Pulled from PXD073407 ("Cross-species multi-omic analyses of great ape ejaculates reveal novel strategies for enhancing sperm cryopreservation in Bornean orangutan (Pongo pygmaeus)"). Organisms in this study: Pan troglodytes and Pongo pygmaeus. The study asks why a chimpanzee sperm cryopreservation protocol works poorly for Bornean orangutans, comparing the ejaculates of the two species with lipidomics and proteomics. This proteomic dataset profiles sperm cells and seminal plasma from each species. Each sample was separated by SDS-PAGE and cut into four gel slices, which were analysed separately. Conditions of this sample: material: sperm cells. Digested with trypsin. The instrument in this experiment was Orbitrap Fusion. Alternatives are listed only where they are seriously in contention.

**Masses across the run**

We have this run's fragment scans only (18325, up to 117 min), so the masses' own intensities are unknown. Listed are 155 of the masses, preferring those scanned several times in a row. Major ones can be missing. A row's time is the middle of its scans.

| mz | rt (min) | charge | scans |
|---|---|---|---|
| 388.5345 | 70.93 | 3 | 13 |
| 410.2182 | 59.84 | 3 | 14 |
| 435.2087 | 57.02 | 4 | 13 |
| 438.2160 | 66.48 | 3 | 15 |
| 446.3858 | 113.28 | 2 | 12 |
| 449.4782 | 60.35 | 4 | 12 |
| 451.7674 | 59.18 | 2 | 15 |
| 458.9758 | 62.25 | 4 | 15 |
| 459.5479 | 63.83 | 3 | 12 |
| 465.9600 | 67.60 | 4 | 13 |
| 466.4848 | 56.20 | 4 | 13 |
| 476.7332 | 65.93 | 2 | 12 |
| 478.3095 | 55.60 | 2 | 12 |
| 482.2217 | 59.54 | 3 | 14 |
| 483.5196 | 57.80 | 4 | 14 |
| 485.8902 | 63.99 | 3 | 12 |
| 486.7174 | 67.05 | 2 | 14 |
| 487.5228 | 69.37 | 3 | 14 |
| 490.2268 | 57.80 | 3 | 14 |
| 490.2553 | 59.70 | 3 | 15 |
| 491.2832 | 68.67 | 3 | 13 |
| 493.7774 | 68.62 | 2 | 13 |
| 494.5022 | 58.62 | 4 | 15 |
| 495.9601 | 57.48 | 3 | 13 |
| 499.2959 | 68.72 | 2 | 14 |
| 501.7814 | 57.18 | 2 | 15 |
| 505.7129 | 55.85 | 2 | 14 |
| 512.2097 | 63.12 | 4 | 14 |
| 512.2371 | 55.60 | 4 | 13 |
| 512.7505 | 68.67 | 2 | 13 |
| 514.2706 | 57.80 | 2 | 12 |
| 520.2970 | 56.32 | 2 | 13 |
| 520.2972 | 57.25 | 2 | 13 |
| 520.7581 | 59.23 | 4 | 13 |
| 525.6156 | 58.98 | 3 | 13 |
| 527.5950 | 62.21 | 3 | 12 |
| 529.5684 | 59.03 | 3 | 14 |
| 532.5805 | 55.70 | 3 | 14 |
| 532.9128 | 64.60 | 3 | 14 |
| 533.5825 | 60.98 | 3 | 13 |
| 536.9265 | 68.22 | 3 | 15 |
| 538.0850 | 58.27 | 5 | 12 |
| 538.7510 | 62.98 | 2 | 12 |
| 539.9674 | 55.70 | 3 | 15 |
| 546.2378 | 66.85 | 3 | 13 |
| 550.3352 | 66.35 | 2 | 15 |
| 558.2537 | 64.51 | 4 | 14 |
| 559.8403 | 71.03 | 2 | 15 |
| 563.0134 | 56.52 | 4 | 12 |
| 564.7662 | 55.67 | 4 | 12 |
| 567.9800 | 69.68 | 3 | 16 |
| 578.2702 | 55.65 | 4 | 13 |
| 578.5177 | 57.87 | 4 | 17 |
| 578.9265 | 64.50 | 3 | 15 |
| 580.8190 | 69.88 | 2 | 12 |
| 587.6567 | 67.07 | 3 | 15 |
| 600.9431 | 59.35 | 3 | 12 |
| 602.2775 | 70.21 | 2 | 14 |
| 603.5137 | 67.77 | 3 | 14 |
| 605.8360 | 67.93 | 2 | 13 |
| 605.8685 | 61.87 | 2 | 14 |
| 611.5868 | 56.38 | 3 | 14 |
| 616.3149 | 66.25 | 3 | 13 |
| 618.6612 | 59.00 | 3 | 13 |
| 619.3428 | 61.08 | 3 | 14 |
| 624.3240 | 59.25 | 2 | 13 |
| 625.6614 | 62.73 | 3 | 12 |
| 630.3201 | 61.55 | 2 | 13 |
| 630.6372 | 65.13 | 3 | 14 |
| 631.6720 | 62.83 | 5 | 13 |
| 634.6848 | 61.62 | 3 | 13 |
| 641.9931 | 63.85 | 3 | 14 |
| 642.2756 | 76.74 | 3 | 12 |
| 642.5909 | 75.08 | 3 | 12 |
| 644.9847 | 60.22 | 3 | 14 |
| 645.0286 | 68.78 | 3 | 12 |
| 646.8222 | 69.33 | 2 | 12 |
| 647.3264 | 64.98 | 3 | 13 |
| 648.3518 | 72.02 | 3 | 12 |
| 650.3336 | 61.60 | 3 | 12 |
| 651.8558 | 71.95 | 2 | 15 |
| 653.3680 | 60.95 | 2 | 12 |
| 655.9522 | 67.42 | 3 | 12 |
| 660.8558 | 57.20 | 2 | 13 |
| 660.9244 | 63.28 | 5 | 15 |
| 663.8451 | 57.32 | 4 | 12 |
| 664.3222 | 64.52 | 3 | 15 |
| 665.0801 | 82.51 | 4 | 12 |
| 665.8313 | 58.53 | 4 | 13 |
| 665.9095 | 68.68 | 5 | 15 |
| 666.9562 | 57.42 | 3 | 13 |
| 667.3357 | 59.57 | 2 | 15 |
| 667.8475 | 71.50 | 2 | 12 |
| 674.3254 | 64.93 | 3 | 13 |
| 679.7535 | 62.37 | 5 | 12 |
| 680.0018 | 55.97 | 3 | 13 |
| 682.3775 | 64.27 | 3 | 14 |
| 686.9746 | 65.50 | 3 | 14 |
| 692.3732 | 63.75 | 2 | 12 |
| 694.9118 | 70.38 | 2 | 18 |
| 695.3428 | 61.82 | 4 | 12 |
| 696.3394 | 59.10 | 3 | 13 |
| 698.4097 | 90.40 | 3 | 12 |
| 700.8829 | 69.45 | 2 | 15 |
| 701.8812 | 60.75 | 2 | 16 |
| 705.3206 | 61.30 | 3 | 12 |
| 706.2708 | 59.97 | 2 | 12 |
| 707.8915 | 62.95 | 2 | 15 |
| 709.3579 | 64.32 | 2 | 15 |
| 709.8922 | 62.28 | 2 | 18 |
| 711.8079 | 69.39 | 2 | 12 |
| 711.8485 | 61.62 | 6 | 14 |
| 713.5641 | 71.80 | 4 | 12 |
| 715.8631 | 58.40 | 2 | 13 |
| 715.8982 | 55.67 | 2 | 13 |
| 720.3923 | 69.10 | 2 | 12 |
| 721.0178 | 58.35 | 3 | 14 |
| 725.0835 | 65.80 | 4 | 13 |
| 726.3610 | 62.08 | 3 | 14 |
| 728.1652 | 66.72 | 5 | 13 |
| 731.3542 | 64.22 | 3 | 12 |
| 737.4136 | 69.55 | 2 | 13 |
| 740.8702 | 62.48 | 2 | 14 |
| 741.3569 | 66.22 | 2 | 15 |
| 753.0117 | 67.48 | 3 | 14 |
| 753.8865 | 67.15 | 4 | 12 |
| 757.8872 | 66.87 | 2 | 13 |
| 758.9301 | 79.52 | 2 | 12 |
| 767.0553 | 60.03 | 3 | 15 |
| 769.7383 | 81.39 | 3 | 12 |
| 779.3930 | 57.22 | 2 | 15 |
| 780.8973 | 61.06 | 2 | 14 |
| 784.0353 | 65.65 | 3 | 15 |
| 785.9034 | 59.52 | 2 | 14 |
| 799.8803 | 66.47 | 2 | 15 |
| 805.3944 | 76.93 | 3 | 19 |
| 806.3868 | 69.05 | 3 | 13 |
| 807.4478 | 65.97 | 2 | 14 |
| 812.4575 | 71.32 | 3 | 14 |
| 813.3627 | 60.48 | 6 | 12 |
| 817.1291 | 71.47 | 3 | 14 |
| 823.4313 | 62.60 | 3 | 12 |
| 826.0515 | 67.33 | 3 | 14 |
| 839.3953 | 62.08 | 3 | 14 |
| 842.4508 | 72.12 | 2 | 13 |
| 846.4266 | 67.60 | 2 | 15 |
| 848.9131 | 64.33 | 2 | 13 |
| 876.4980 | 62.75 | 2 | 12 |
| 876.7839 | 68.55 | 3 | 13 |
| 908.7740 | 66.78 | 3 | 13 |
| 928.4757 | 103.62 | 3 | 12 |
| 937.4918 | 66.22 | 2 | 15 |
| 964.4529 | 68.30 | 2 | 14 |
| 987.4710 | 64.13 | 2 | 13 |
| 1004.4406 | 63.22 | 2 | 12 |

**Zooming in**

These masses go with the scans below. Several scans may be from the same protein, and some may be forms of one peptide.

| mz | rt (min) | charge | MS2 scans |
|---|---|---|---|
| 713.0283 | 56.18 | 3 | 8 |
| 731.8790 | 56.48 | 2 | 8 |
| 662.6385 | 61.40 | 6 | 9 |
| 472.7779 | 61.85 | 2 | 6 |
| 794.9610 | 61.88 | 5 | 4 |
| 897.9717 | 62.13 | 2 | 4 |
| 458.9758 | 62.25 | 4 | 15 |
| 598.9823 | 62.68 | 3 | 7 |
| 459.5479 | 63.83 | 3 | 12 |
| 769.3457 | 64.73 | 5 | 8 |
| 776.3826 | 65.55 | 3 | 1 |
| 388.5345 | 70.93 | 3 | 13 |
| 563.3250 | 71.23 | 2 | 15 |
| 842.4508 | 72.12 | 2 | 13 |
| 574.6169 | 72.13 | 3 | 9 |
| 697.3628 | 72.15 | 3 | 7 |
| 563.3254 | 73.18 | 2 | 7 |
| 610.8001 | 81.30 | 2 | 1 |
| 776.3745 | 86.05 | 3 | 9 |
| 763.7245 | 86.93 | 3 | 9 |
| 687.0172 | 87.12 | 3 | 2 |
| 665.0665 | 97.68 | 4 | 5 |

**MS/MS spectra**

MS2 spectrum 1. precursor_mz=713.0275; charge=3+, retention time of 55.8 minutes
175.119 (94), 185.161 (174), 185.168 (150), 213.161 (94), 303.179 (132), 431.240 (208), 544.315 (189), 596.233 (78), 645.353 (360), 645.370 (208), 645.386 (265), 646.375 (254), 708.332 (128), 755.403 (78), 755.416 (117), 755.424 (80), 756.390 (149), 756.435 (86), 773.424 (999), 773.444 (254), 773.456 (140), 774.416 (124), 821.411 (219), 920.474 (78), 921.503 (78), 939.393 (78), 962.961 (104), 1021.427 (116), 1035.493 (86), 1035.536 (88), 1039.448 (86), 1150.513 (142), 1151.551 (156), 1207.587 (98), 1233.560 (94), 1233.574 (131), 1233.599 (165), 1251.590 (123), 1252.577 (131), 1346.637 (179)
Ranked matches:
1) LVNEVHEVDDTIQTLQQR | firm
Source protein: Tektin (TEKT3, G2HGU0)
Peaks accounted for: 175.119: y1, 185.168: a2, 213.161: b2, 303.179: y2, 431.240: y3, 544.315: y4, 645.370: y5, 755.416: y6-H2O, 756.390: y6-NH3, 773.424: y6, 821.411: b7, 920.474: b8, 962.961: y16(2+), 1035.493: b9, 1233.574: b11-H2O, 1251.590: b11, 1346.637: b12-H2O

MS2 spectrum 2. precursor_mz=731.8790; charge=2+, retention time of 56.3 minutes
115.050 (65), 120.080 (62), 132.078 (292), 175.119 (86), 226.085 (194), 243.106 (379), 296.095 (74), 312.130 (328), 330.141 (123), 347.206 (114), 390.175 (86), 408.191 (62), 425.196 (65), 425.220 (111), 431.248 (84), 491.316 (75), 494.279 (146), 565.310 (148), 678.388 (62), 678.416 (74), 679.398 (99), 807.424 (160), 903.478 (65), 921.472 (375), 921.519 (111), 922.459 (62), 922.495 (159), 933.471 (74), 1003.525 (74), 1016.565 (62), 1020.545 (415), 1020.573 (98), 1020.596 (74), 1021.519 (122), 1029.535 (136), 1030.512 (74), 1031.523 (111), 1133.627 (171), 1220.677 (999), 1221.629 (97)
Ranked matches:
1) NQSLVNELAFTAR | firm
Source protein: Delta(3,5)-Delta(2,4)-dienoyl-CoA isomerase, mitochondrial (ECH1, K7CSE4)
Peaks accounted for: 120.080: F immonium, 175.119: y1, 226.085: b2-NH3, 243.106: b2, 312.130: b3-H2O, 330.141: b3, 347.206: y3, 425.220: b4-H2O, 494.279: y4, 565.310: y5, 678.388: y6, 807.424: y7, 903.478: y8-H2O, 921.472: y8, 1003.525: y9-NH3, 1020.545: y9, 1133.627: y10, 1220.677: y11

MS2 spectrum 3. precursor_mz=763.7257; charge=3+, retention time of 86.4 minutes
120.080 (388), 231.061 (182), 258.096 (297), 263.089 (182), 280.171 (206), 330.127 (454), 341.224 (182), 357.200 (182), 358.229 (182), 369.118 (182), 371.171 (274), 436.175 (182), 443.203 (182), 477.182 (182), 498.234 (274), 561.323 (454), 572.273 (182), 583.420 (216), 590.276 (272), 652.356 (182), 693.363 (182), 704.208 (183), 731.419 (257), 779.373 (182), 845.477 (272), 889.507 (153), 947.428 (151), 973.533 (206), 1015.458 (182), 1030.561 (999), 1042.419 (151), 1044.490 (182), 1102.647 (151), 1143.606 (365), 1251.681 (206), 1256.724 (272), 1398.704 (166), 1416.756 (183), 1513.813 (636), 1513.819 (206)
Ranked matches:
1) DDVFLSVPC[+57.0215]ILGQNGISDLVK | firm
Source protein: L-lactate dehydrogenase A chain (LDHA, Q5R1W9)
Peaks accounted for: 120.080: F immonium, 231.061: b2, 330.127: b3, 561.323: y5, 572.273: b5-H2O, 590.276: b5, 731.419: y7, 845.477: y8, 973.533: y9, 1015.458: b9-H2O, 1030.561: y10, 1256.724: y12, 1416.756: y13, 1513.813: y14

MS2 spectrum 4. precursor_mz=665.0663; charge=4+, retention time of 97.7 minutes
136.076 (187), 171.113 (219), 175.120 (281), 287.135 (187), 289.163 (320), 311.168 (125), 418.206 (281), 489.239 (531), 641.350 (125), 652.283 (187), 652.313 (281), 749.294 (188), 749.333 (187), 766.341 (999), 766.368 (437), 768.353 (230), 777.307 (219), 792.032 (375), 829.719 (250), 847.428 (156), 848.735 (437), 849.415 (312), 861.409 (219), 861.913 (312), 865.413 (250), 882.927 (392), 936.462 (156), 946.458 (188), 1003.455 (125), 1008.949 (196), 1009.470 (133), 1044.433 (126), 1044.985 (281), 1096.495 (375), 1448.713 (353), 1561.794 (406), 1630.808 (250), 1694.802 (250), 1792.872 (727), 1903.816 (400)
Ranked matches:
1) IGIASQALGIAQTALDC[+57.0215]AVNYAENR with a potassium ion in place of a proton (+37.956 Da) (unlocalised) | good
Source protein: Short-chain specific acyl-CoA dehydrogenase, mitochondrial (ACADS, H2Q719)
Peaks accounted for: 136.076: Y immonium, 171.113: b2, 175.120: y1, 287.135: ASQ internal, 289.163: y2, 418.206: y3, 489.239: y4, 641.350: b7, 652.313: y5, 749.333: y6-NH3, 766.341: y6, 865.413: y7, 936.462: y8, 1008.949: y18(2+), 1096.495: y9, 1561.794: b16, 1792.872: b18, 1903.816: y17

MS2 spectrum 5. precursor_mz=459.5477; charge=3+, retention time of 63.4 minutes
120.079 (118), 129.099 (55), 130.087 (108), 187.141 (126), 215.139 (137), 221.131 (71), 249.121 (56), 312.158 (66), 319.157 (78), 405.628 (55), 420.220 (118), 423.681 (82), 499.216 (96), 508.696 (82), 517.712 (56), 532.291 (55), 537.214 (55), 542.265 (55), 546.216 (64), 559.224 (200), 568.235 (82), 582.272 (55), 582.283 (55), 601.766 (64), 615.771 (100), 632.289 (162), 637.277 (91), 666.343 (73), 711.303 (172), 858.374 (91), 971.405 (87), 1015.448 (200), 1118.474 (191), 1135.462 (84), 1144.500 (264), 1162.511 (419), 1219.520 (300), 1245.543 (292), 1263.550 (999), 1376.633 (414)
Ranked matches:
1) ITFPVDFVTGDK with a calcium ion in place of two protons (+37.947 Da); the site is not settled | good
Source protein: Phosphoglycerate kinase (CK820_G0007374, A0A2J8P0U4)
Peaks accounted for: 120.079: F immonium, 130.087: y1-NH3, 187.141: a2, 215.139: b2, 319.157: y3, 499.216: y9-H2O(2+), 632.289: y11(2+), 666.343: y6, 711.303: b6, 858.374: b7, 1015.448: y9, 1144.500: y10-H2O, 1162.511: y10, 1245.543: y11-H2O, 1263.550: y11, 1376.633: precursor

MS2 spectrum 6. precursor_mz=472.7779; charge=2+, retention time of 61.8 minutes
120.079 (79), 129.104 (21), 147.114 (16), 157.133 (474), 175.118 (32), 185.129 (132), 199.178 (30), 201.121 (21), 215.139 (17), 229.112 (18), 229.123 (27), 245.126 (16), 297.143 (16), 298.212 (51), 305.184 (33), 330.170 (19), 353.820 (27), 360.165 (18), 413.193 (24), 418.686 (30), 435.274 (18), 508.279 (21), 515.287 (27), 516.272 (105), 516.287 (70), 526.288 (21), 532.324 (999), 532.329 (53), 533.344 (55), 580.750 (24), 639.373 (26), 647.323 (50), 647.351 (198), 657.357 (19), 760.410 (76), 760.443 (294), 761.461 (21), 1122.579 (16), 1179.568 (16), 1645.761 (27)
Ranked matches:
1) ALLDPFLR | firm
Source protein: Coiled-coil domain containing 188 (CCDC188, H2REN4)
Peaks accounted for: 120.079: F immonium, 157.133: a2, 175.118: y1, 185.129: b2, 298.212: b3, 435.274: y3, 532.324: y4, 647.351: y5, 657.357: b6, 760.443: y6

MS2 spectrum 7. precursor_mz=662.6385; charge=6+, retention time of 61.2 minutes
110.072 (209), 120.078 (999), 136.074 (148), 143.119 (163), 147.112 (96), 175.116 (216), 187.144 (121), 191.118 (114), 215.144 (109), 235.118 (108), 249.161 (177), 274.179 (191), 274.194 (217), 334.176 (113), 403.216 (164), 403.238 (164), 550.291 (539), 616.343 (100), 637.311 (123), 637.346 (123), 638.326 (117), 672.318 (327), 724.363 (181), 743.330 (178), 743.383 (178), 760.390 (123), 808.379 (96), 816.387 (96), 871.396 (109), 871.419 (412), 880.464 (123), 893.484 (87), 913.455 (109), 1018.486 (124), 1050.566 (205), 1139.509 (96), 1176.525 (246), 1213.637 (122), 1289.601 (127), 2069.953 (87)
Ranked matches:
1) KEIDDAAQFATTDPEPHLEELGHHIYSSDSSFEVR | tentative
Source protein: Pyruvate dehydrogenase E1 component subunit alpha (PDHA2, H2QPX0), if the peptide is right
Peaks accounted for: 110.072: H immonium, 120.078: F immonium, 136.074: Y immonium, 175.116: y1, 235.118: b4-NH3(2+), 550.291: y4, 637.311: b12-H2O(2+), 672.318: b6, 724.363: y6, 871.419: b8, 1018.486: b9, 1176.525: y10, 1289.601: y11

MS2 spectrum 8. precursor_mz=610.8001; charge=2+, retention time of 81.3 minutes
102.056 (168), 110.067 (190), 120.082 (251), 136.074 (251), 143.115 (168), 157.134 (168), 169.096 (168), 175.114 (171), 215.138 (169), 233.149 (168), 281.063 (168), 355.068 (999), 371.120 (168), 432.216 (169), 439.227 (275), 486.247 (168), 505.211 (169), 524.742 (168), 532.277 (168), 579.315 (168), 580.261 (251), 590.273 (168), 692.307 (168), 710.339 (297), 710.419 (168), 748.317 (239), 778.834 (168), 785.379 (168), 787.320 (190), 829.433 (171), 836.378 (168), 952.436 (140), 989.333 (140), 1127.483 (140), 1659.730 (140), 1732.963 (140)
Ranked matches: not identified

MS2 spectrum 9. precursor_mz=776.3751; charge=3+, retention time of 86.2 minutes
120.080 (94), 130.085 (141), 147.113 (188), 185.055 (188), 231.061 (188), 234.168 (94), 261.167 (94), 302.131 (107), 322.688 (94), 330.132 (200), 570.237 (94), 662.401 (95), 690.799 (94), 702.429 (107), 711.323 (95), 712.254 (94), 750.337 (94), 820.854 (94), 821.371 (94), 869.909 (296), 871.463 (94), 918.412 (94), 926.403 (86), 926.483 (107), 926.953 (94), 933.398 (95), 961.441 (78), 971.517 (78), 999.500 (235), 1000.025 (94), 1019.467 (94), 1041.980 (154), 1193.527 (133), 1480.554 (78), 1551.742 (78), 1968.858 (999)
Ranked matches:
1) DDVFLSVPC[+57.0215]ILGQNGISDLVK with a potassium ion in place of a proton (+37.956 Da); the site is not settled | tentative
Source protein: L-lactate dehydrogenase A chain (LDHA, Q5R1W9), if the peptide is right
Peaks accounted for: 120.080: F immonium, 130.085: y1-NH3, 147.113: y1, 231.061: b2, 302.131: a3, 330.132: b3, 999.500: y18(2+), 1551.742: y14, 1968.858: b18

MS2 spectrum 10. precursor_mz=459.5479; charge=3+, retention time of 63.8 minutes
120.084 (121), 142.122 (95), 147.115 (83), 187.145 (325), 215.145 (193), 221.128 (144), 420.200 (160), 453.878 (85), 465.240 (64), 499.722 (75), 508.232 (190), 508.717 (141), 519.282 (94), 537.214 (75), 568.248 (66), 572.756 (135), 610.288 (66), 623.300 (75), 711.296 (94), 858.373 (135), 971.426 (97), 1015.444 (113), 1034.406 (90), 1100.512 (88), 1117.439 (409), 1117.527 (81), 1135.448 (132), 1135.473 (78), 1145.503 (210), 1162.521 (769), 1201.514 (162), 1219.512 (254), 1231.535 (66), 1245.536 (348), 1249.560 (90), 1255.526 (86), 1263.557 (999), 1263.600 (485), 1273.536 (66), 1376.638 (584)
The same precursor as scan 5 and at about the same time. Recurring here: scan 5's b6, b7, y9, y10 and y11.
Ranked matches:
1) ITFPVDFVTGDK plus a calcium ion in place of two protons (+37.947 Da), site not determined | good
Source protein: Phosphoglycerate kinase (CK820_G0007374, A0A2J8P0U4)
Peaks accounted for: 120.084: F immonium, 147.115: y1, 187.145: a2, 453.878: precursor-NH3(3+), 499.722: y9-NH3(2+), 508.232: y9(2+), 519.282: y5, 572.756: y10-H2O(2+), 711.296: b6, 858.373: b7, 1015.444: y9, 1145.503: y10-NH3, 1162.521: y10, 1245.536: y11-H2O, 1263.557: y11

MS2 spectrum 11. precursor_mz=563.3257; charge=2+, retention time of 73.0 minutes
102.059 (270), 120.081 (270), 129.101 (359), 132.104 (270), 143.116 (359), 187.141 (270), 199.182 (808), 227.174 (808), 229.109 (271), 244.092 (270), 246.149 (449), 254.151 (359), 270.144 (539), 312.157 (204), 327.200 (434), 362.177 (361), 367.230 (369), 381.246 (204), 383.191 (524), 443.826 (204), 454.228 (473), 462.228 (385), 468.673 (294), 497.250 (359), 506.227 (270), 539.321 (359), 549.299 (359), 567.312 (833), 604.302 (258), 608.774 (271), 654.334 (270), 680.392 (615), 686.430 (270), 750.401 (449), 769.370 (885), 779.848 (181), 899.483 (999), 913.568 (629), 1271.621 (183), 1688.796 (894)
Ranked matches:
1) ILPGVEALSNI | firm
Source protein: Phosphoglycerate kinase (CK820_G0007374, A0A2J8P0U4)
Peaks accounted for: 132.104: y1, 199.182: a2, 227.174: b2, 246.149: y2, 254.151: PGV internal, 367.230: LPGV internal, 381.246: b4, 383.191: PGVE internal, 454.228: PGVEA internal, 567.312: PGVEAL internal, 680.392: b7, 899.483: y9

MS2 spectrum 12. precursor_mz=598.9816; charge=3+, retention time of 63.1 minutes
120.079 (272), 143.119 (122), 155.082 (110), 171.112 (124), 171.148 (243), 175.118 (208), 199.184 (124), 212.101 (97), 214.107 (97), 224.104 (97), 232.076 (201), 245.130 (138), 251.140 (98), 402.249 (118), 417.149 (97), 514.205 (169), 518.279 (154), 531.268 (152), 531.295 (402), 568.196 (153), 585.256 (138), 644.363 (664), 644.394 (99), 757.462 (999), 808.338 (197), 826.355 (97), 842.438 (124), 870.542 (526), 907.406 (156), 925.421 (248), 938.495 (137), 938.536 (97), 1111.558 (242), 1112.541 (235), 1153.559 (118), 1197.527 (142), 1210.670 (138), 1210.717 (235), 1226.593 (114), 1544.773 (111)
Ranked matches:
1) AC[+57.0215]ANPAPGSVILLENLR | firm
Source protein: Phosphoglycerate kinase (CK820_G0007374, A0A2J8P0U4)
Peaks accounted for: 155.082: PG internal, 175.118: y1, 212.101: NP internal, 232.076: b2, 402.249: y3, 417.149: b4, 514.205: b5, 531.295: y4, 585.256: b6, 644.363: y5, 757.462: y6, 808.338: b9-H2O, 826.355: b9, 870.542: y7, 907.406: b10-H2O, 925.421: b10, 1210.717: y11

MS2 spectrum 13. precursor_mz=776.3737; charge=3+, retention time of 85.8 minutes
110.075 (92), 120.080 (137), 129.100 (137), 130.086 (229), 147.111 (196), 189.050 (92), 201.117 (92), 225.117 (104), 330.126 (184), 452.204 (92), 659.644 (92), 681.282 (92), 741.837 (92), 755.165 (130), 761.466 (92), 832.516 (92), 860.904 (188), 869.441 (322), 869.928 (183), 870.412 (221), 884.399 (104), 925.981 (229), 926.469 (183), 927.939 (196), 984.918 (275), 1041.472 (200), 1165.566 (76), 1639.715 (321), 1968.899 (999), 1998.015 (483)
Ranked matches: unknown

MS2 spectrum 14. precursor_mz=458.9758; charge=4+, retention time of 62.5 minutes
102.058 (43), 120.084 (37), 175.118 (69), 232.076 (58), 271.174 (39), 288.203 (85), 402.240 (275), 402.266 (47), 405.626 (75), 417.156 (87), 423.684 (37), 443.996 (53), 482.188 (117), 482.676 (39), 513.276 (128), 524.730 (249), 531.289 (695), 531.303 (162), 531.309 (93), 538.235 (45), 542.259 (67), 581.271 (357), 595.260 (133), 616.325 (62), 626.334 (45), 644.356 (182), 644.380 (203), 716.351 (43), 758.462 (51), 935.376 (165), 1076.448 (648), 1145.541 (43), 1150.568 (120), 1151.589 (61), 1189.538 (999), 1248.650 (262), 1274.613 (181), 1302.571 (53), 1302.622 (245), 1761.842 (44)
Ranked matches: unassigned

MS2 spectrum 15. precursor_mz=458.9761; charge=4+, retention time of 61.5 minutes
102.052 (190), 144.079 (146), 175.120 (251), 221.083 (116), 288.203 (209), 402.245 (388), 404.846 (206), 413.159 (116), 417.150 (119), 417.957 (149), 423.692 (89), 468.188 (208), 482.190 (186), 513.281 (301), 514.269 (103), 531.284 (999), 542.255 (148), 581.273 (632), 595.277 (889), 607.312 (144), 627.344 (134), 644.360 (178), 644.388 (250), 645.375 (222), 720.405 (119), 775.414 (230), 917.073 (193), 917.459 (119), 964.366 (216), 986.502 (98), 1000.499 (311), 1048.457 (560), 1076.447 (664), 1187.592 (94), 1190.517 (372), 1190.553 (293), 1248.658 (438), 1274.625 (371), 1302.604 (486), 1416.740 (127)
Ranked matches: unassigned

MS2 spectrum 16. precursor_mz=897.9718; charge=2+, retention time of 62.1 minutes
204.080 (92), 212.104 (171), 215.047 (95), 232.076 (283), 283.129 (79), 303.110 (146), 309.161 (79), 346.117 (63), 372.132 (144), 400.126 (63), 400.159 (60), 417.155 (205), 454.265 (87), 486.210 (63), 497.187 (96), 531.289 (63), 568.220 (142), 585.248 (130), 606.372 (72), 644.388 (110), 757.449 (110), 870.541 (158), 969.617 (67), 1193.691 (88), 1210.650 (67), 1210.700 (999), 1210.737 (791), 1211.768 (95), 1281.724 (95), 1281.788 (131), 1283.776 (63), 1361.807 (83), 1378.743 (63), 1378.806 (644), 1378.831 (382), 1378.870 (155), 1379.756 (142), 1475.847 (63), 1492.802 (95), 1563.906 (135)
Same neutral mass as scan 12, at another charge. Recurring here: that scan's b2, b4, b6, y4, y6, y7 and y11.
Ranked matches:
1) AC[+57.0215]ANPAPGSVILLENLR | firm
Source protein: Phosphoglycerate kinase (CK820_G0007374, A0A2J8P0U4)
Peaks accounted for: 204.080: a2, 212.104: NP internal, 232.076: b2, 303.110: b3, 346.117: C[+57.0215]AN internal, 400.126: b4-NH3, 417.155: b4, 454.265: PGSVI internal, 497.187: b5-NH3, 531.289: y4, 568.220: b6-NH3, 585.248: b6, 757.449: y6, 870.541: y7, 969.617: y8, 1193.691: y11-NH3, 1210.700: y11, 1378.806: y13, 1475.847: y14-NH3, 1563.906: y15

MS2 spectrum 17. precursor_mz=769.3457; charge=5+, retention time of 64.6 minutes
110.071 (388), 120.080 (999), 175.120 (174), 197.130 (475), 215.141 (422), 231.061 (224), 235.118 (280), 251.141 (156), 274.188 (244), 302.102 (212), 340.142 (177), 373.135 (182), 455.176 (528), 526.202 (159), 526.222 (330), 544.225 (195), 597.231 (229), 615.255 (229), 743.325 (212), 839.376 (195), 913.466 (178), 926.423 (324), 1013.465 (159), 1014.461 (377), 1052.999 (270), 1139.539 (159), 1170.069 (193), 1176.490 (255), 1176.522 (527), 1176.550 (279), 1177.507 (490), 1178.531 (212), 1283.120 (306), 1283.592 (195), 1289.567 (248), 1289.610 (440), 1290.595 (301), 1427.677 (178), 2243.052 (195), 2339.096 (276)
Ranked matches:
1) EIDDAAQFATTDPEPHLEELGHHIYSSDSSFEVR | good
Source protein: Pyruvate dehydrogenase E1 component subunit alpha (PDHA2, H2QPX0)
Peaks accounted for: 110.071: H immonium, 120.080: F immonium, 175.120: y1, 215.141: a2, 231.061: DD internal, 235.118: PH internal, 274.188: y2, 302.102: DDA internal, 373.135: DDAA internal, 455.176: b4-H2O, 526.222: b5-H2O, 544.225: b5, 615.255: b6, 743.325: b7, 839.376: y7, 926.423: y8, 1013.465: y9, 1052.999: y18(2+), 1170.069: y20(2+), 1176.522: y10, 1283.120: y22(2+), 1289.610: y11, 2339.096: y20

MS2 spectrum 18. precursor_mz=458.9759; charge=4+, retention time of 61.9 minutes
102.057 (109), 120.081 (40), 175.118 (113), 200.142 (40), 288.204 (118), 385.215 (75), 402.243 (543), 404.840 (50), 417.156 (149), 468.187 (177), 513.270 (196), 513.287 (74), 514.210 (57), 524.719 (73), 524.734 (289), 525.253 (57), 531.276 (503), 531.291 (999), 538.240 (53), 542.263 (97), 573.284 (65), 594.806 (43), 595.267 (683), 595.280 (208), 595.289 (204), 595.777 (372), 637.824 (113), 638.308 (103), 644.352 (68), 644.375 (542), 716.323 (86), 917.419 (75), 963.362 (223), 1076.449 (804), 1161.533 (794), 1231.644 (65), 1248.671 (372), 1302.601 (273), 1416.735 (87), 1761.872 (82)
Ranked matches: unassigned

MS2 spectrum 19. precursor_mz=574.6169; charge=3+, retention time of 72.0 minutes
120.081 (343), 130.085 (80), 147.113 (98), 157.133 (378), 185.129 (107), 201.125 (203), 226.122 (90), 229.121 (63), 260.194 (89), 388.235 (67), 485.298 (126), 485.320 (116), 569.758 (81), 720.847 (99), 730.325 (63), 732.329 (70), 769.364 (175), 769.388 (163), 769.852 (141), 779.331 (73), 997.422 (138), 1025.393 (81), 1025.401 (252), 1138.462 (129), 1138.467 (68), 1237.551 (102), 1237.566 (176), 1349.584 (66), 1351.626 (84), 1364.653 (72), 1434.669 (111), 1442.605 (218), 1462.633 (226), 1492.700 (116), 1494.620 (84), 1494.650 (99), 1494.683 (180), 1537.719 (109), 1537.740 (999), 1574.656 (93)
Ranked matches:
1) ALPFWNEEIVPQIK with a calcium ion in place of two protons (+37.947 Da); the site is not settled | good
Source protein: Phosphoglycerate mutase (PGAM2, A0A2I3RNH5)
Peaks accounted for: 120.081: F immonium, 130.085: y1-NH3, 147.113: y1, 157.133: a2, 185.129: b2, 260.194: y2, 720.847: y11(2+), 769.364: y12(2+), 1025.401: b8, 1138.467: b9, 1237.551: b10, 1537.740: y12

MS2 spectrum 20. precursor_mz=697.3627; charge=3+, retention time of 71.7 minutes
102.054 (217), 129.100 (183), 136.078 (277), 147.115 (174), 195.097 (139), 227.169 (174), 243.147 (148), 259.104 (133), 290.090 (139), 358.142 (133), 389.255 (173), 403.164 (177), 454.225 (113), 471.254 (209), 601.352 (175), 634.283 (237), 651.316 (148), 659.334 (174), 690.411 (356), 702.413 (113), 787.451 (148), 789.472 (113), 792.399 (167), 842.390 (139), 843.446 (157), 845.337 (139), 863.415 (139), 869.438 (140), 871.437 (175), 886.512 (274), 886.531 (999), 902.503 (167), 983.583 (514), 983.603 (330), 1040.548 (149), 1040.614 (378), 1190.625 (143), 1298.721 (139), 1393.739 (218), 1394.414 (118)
Ranked matches: no peptide assigned

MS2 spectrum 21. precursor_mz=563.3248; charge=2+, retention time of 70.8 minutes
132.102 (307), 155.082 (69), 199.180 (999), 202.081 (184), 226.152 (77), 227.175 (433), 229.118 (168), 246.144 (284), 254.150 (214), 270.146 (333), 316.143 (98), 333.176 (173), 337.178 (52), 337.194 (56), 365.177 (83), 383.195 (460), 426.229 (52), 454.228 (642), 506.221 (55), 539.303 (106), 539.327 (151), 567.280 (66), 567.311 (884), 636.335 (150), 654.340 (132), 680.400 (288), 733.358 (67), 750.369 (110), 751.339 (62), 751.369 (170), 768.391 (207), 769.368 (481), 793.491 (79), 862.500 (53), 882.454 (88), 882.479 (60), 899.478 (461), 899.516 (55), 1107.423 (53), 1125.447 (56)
Same precursor as scan 11, but 2 min earlier. The peaks in common include scan 11's b2, b7, y1, y2 and y9.
Ranked matches:
1) ILPGVEALSNI | firm
Source protein: Phosphoglycerate kinase (CK820_G0007374, A0A2J8P0U4)
Peaks accounted for: 132.102: y1, 199.180: a2, 227.175: b2, 229.118: y2-NH3, 246.144: y2, 254.150: PGV internal, 333.176: y3, 383.195: PGVE internal, 454.228: PGVEA internal, 567.311: PGVEAL internal, 680.400: b7, 793.491: b8, 862.500: b9-H2O, 882.454: y9-NH3, 899.478: y9

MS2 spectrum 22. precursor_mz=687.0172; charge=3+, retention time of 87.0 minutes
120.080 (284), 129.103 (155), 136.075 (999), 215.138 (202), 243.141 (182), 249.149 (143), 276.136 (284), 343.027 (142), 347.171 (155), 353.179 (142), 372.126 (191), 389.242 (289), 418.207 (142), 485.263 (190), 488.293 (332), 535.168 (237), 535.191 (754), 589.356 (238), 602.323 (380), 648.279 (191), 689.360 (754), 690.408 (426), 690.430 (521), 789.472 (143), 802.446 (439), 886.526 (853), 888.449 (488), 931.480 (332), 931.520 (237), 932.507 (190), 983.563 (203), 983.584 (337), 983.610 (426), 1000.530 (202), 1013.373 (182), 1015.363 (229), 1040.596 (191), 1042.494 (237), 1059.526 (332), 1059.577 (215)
Ranked matches:
1) C[+39.9949]DLYLLEEGPPVTTVLTR | tentative
Source protein: Pyruvate dehydrogenase E1 component subunit alpha (PDHA2, H2QPX0), if the peptide is right
Peaks accounted for: 136.075: Y immonium, 372.126: b3, 389.242: y3, 535.191: b4, 589.356: y5, 648.279: b5, 690.408: y6, 789.472: y7, 886.526: y8, 983.584: y9, 1040.596: y10

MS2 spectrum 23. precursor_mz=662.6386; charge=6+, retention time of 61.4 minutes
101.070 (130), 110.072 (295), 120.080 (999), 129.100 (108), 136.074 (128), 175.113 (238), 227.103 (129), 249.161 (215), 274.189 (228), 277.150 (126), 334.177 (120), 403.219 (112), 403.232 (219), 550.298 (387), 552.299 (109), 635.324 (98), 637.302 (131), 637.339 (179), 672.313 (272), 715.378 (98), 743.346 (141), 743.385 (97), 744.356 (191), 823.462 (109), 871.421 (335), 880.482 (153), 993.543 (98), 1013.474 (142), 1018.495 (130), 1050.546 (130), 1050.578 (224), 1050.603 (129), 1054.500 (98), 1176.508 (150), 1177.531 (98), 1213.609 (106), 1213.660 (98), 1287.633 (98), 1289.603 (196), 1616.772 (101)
Against scan 17, this peptide measures about 128.10 Da heavier. Recurring here: scan 17's y2, y10 and y11. Moved by the same mass: scan 17's b5 to 672.313 (b6 here), b6 to 743.346 (b7 here), b7 to 871.421 (b8 here).
Ranked matches:
1) KEIDDAAQFATTDPEPHLEELGHHIYSSDSSFEVR | good
Source protein: Pyruvate dehydrogenase E1 component subunit alpha (PDHA2, H2QPX0)
Peaks accounted for: 101.070: Q immonium, 110.072: H immonium, 120.080: F immonium, 136.074: Y immonium, 227.103: PE internal, 274.189: y2, 403.232: y3, 550.298: y4, 637.302: b12-H2O(2+), 637.339: y5, 672.313: b6, 743.346: b7, 871.421: b8, 1018.495: b9, 1176.508: y10, 1289.603: y11

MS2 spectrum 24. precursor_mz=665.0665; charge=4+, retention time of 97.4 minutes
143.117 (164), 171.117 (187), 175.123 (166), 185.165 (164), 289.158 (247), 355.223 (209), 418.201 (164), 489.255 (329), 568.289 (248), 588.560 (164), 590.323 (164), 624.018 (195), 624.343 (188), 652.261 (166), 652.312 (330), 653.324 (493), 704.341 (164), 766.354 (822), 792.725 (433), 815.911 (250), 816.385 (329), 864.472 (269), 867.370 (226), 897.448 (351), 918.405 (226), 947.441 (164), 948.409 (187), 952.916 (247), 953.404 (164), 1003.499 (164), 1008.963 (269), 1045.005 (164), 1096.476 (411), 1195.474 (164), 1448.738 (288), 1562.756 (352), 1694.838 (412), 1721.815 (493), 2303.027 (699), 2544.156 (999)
Ranked matches:
1) IGIASQALGIAQTALDC[+57.0215]AVNYAENR plus a calcium ion in place of two protons (+37.947 Da), site not determined | tentative
Source protein: Short-chain specific acyl-CoA dehydrogenase, mitochondrial (ACADS, H2Q719), if the peptide is right
Peaks accounted for: 143.117: a2, 289.158: y2, 418.201: y3, 624.343: b7-NH3, 652.312: y5, 766.354: y6, 867.370: y15(2+), 1008.963: y18(2+), 1096.476: y9, 1721.815: b17, 2303.027: y21, 2544.156: y24

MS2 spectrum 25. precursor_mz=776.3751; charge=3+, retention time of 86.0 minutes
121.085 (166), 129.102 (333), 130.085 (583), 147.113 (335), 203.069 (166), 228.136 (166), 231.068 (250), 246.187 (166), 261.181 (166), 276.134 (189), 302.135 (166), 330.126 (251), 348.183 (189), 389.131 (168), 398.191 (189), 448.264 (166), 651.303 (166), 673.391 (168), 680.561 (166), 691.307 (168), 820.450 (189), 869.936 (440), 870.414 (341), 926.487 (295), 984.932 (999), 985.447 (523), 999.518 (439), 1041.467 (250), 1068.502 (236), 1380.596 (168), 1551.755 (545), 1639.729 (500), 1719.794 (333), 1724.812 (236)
Ranked matches:
1) DDVFLSVPC[+57.0215]ILGQNGISDLVK with a potassium ion in place of a proton (+37.956 Da) (unlocalised) | tentative
Source protein: L-lactate dehydrogenase A chain (LDHA, Q5R1W9), if the peptide is right
Peaks accounted for: 129.102: y1-H2O, 130.085: y1-NH3, 147.113: y1, 203.069: a2, 302.135: a3, 330.126: b3, 999.518: y18(2+), 1068.502: y10, 1551.755: y14

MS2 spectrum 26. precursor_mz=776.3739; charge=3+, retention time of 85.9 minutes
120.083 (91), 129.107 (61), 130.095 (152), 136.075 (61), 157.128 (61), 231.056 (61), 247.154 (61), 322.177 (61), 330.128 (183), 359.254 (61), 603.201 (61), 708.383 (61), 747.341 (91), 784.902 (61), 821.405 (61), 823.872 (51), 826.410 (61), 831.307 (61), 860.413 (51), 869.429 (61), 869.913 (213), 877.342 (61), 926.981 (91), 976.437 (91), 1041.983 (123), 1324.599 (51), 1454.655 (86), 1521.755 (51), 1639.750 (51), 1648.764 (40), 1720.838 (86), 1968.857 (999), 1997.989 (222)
Ranked matches: unassigned

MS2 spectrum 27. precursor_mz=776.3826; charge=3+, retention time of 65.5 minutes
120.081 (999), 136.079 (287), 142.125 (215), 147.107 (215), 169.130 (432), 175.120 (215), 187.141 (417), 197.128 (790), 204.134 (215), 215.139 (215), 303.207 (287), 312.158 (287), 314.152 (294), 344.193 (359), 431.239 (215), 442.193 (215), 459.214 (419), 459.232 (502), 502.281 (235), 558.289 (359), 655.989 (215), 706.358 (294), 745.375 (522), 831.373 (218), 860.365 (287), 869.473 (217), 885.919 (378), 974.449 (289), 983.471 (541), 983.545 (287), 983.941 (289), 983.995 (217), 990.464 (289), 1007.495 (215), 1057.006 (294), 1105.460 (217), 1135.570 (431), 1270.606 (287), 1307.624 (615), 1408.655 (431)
Ranked matches:
1) ITFPVDFVTGDKFDENAQVGK | good
Source protein: Phosphoglycerate kinase (CK820_G0007374, A0A2J8P0U4)
Peaks accounted for: 120.081: F immonium, 187.141: a2, 197.128: b2-H2O, 204.134: y2, 215.139: b2, 303.207: y3, 344.193: b3-H2O, 558.289: PVDFV internal, 655.989: y18(3+), 745.375: y7, 983.471: y18(2+), 990.464: y9-NH3, 1007.495: y9, 1057.006: y19(2+), 1135.570: y10, 1307.624: y12, 1408.655: y13

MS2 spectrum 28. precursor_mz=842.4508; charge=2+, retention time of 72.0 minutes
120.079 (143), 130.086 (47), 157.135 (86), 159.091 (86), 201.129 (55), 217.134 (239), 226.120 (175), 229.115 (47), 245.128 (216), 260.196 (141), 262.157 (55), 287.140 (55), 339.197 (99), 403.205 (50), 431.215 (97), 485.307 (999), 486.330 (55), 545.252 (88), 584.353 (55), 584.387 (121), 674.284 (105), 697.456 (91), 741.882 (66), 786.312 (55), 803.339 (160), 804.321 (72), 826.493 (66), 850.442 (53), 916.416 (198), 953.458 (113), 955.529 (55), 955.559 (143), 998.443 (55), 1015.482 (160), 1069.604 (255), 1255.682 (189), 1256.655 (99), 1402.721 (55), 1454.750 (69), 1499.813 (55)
Ranked matches:
1) ALPFWNEEIVPQIK | firm
Source protein: Phosphoglycerate mutase (PGAM2, A0A2I3RNH5)
Peaks accounted for: 120.079: F immonium, 130.086: y1-NH3, 157.135: a2, 159.091: W immonium, 217.134: PF-CO internal, 226.120: PQ internal, 245.128: PF internal, 260.196: y2, 485.307: y4, 545.252: PFWN internal, 584.387: y5, 697.456: y6, 741.882: y12-NH3(2+), 803.339: PFWNEE internal, 826.493: y7, 955.559: y8, 1069.604: y9, 1255.682: y10, 1402.721: y11, 1499.813: y12

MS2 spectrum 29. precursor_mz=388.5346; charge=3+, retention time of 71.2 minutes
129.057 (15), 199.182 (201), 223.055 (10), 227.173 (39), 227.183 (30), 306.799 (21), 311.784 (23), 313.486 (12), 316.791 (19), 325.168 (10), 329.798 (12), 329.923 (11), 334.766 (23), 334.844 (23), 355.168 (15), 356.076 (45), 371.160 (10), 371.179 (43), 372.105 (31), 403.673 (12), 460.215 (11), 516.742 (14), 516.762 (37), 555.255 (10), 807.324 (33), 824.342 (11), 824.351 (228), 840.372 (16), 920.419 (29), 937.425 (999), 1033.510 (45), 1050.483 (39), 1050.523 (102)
Ranked matches: no peptide assigned

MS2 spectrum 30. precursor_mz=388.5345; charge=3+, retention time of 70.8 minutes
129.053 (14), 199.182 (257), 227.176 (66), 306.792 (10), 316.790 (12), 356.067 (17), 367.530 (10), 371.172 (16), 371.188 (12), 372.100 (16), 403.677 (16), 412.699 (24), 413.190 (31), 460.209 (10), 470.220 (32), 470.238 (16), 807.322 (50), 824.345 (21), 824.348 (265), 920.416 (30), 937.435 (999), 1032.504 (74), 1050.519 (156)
Ranked matches: no confident match

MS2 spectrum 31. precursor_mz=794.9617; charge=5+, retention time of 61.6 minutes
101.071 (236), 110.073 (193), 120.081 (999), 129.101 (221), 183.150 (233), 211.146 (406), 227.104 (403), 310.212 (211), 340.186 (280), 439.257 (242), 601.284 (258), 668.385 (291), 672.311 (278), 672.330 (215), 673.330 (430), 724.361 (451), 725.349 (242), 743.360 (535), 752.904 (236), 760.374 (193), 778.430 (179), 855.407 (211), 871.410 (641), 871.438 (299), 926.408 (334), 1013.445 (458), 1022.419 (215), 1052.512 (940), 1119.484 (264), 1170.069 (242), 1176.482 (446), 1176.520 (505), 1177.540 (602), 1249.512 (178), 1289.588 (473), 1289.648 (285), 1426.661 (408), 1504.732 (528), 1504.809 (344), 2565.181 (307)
Same neutral mass as scan 23, at another charge and at about the same time. Recurring here: that scan's b6, b7, b8, y10 and y11.
Ranked matches:
1) KEIDDAAQFATTDPEPHLEELGHHIYSSDSSFEVR | good
Source protein: Pyruvate dehydrogenase E1 component subunit alpha (PDHA2, H2QPX0)
Peaks accounted for: 101.071: Q immonium, 110.073: H immonium, 120.081: F immonium, 601.284: b5, 672.311: b6, 724.361: y6, 725.349: b7-H2O, 743.360: b7, 871.410: b8, 926.408: y8, 1013.445: y9, 1170.069: y20(2+), 1176.520: y10, 1289.588: y11, 1426.661: y12, 2565.181: y22

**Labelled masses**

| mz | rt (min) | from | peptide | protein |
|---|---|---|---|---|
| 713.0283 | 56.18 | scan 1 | LVNEVHEVDDTIQTLQQR | TEKT3 |
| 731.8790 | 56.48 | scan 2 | NQSLVNELAFTAR | ECH1 |
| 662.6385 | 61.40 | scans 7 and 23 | KEIDDAAQFATTDPEPHLEELGHHIYSSDSSFEVR | PDHA2 |
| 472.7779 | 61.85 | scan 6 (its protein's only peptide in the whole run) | ALLDPFLR | CCDC188 (rests on one peptide) |
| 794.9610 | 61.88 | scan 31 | KEIDDAAQFATTDPEPHLEELGHHIYSSDSSFEVR | PDHA2 |
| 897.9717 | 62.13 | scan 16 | AC[+57.0215]ANPAPGSVILLENLR | Phosphoglycerate kinase (A0A2J8P0U4) |
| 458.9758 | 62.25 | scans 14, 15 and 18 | unknown | - |
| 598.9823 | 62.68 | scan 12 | AC[+57.0215]ANPAPGSVILLENLR | Phosphoglycerate kinase (A0A2J8P0U4) |
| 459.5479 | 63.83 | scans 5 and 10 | ITFPVDFVTGDK with a calcium ion in place of two protons (+37.947 Da); the site is not settled | Phosphoglycerate kinase (A0A2J8P0U4) |
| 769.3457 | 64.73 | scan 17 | EIDDAAQFATTDPEPHLEELGHHIYSSDSSFEVR | PDHA2 |
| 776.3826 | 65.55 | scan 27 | ITFPVDFVTGDKFDENAQVGK | Phosphoglycerate kinase (A0A2J8P0U4) |
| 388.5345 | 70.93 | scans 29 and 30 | unknown | - |
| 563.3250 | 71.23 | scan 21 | ILPGVEALSNI | Phosphoglycerate kinase (A0A2J8P0U4) |
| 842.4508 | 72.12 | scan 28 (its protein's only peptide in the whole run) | ALPFWNEEIVPQIK | PGAM2 (rests on one peptide) |
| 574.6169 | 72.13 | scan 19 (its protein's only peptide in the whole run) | ALPFWNEEIVPQIK plus a calcium ion in place of two protons (+37.947 Da), site not determined | PGAM2 (rests on one peptide) |
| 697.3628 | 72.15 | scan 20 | unknown | - |
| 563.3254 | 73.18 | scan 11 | ILPGVEALSNI | Phosphoglycerate kinase (A0A2J8P0U4) |
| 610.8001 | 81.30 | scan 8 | unknown | - |
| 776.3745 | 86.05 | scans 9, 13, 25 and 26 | DDVFLSVPC[+57.0215]ILGQNGISDLVK and a potassium ion in place of a proton (+37.956 Da), position not fixed by the fragments (only a guess) | LDHA, if the peptide is right |
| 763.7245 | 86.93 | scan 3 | DDVFLSVPC[+57.0215]ILGQNGISDLVK | LDHA |
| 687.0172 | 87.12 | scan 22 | C[+39.9949]DLYLLEEGPPVTTVLTR (only a guess) | PDHA2, if the peptide is right |
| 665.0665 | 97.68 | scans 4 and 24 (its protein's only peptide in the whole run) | IGIASQALGIAQTALDC[+57.0215]AVNYAENR and a potassium ion in place of a proton (+37.956 Da), position not fixed by the fragments | ACADS (rests on one peptide) |

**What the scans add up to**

- Scans 5, 10, 11, 12, 16, 21 and 27: 4 peptides of Phosphoglycerate kinase (CK820_G0007374, A0A2J8P0U4). These scans cover residues 107-123, 280-300 and 407-417 of its 417 residues.
- Scans 17, 23 and 31: 2 peptides of Pyruvate dehydrogenase E1 component subunit alpha (PDHA2, H2QPX0). These scans cover residues 395-429 of its 441 residues. Scans 7 and 22 may belong here too.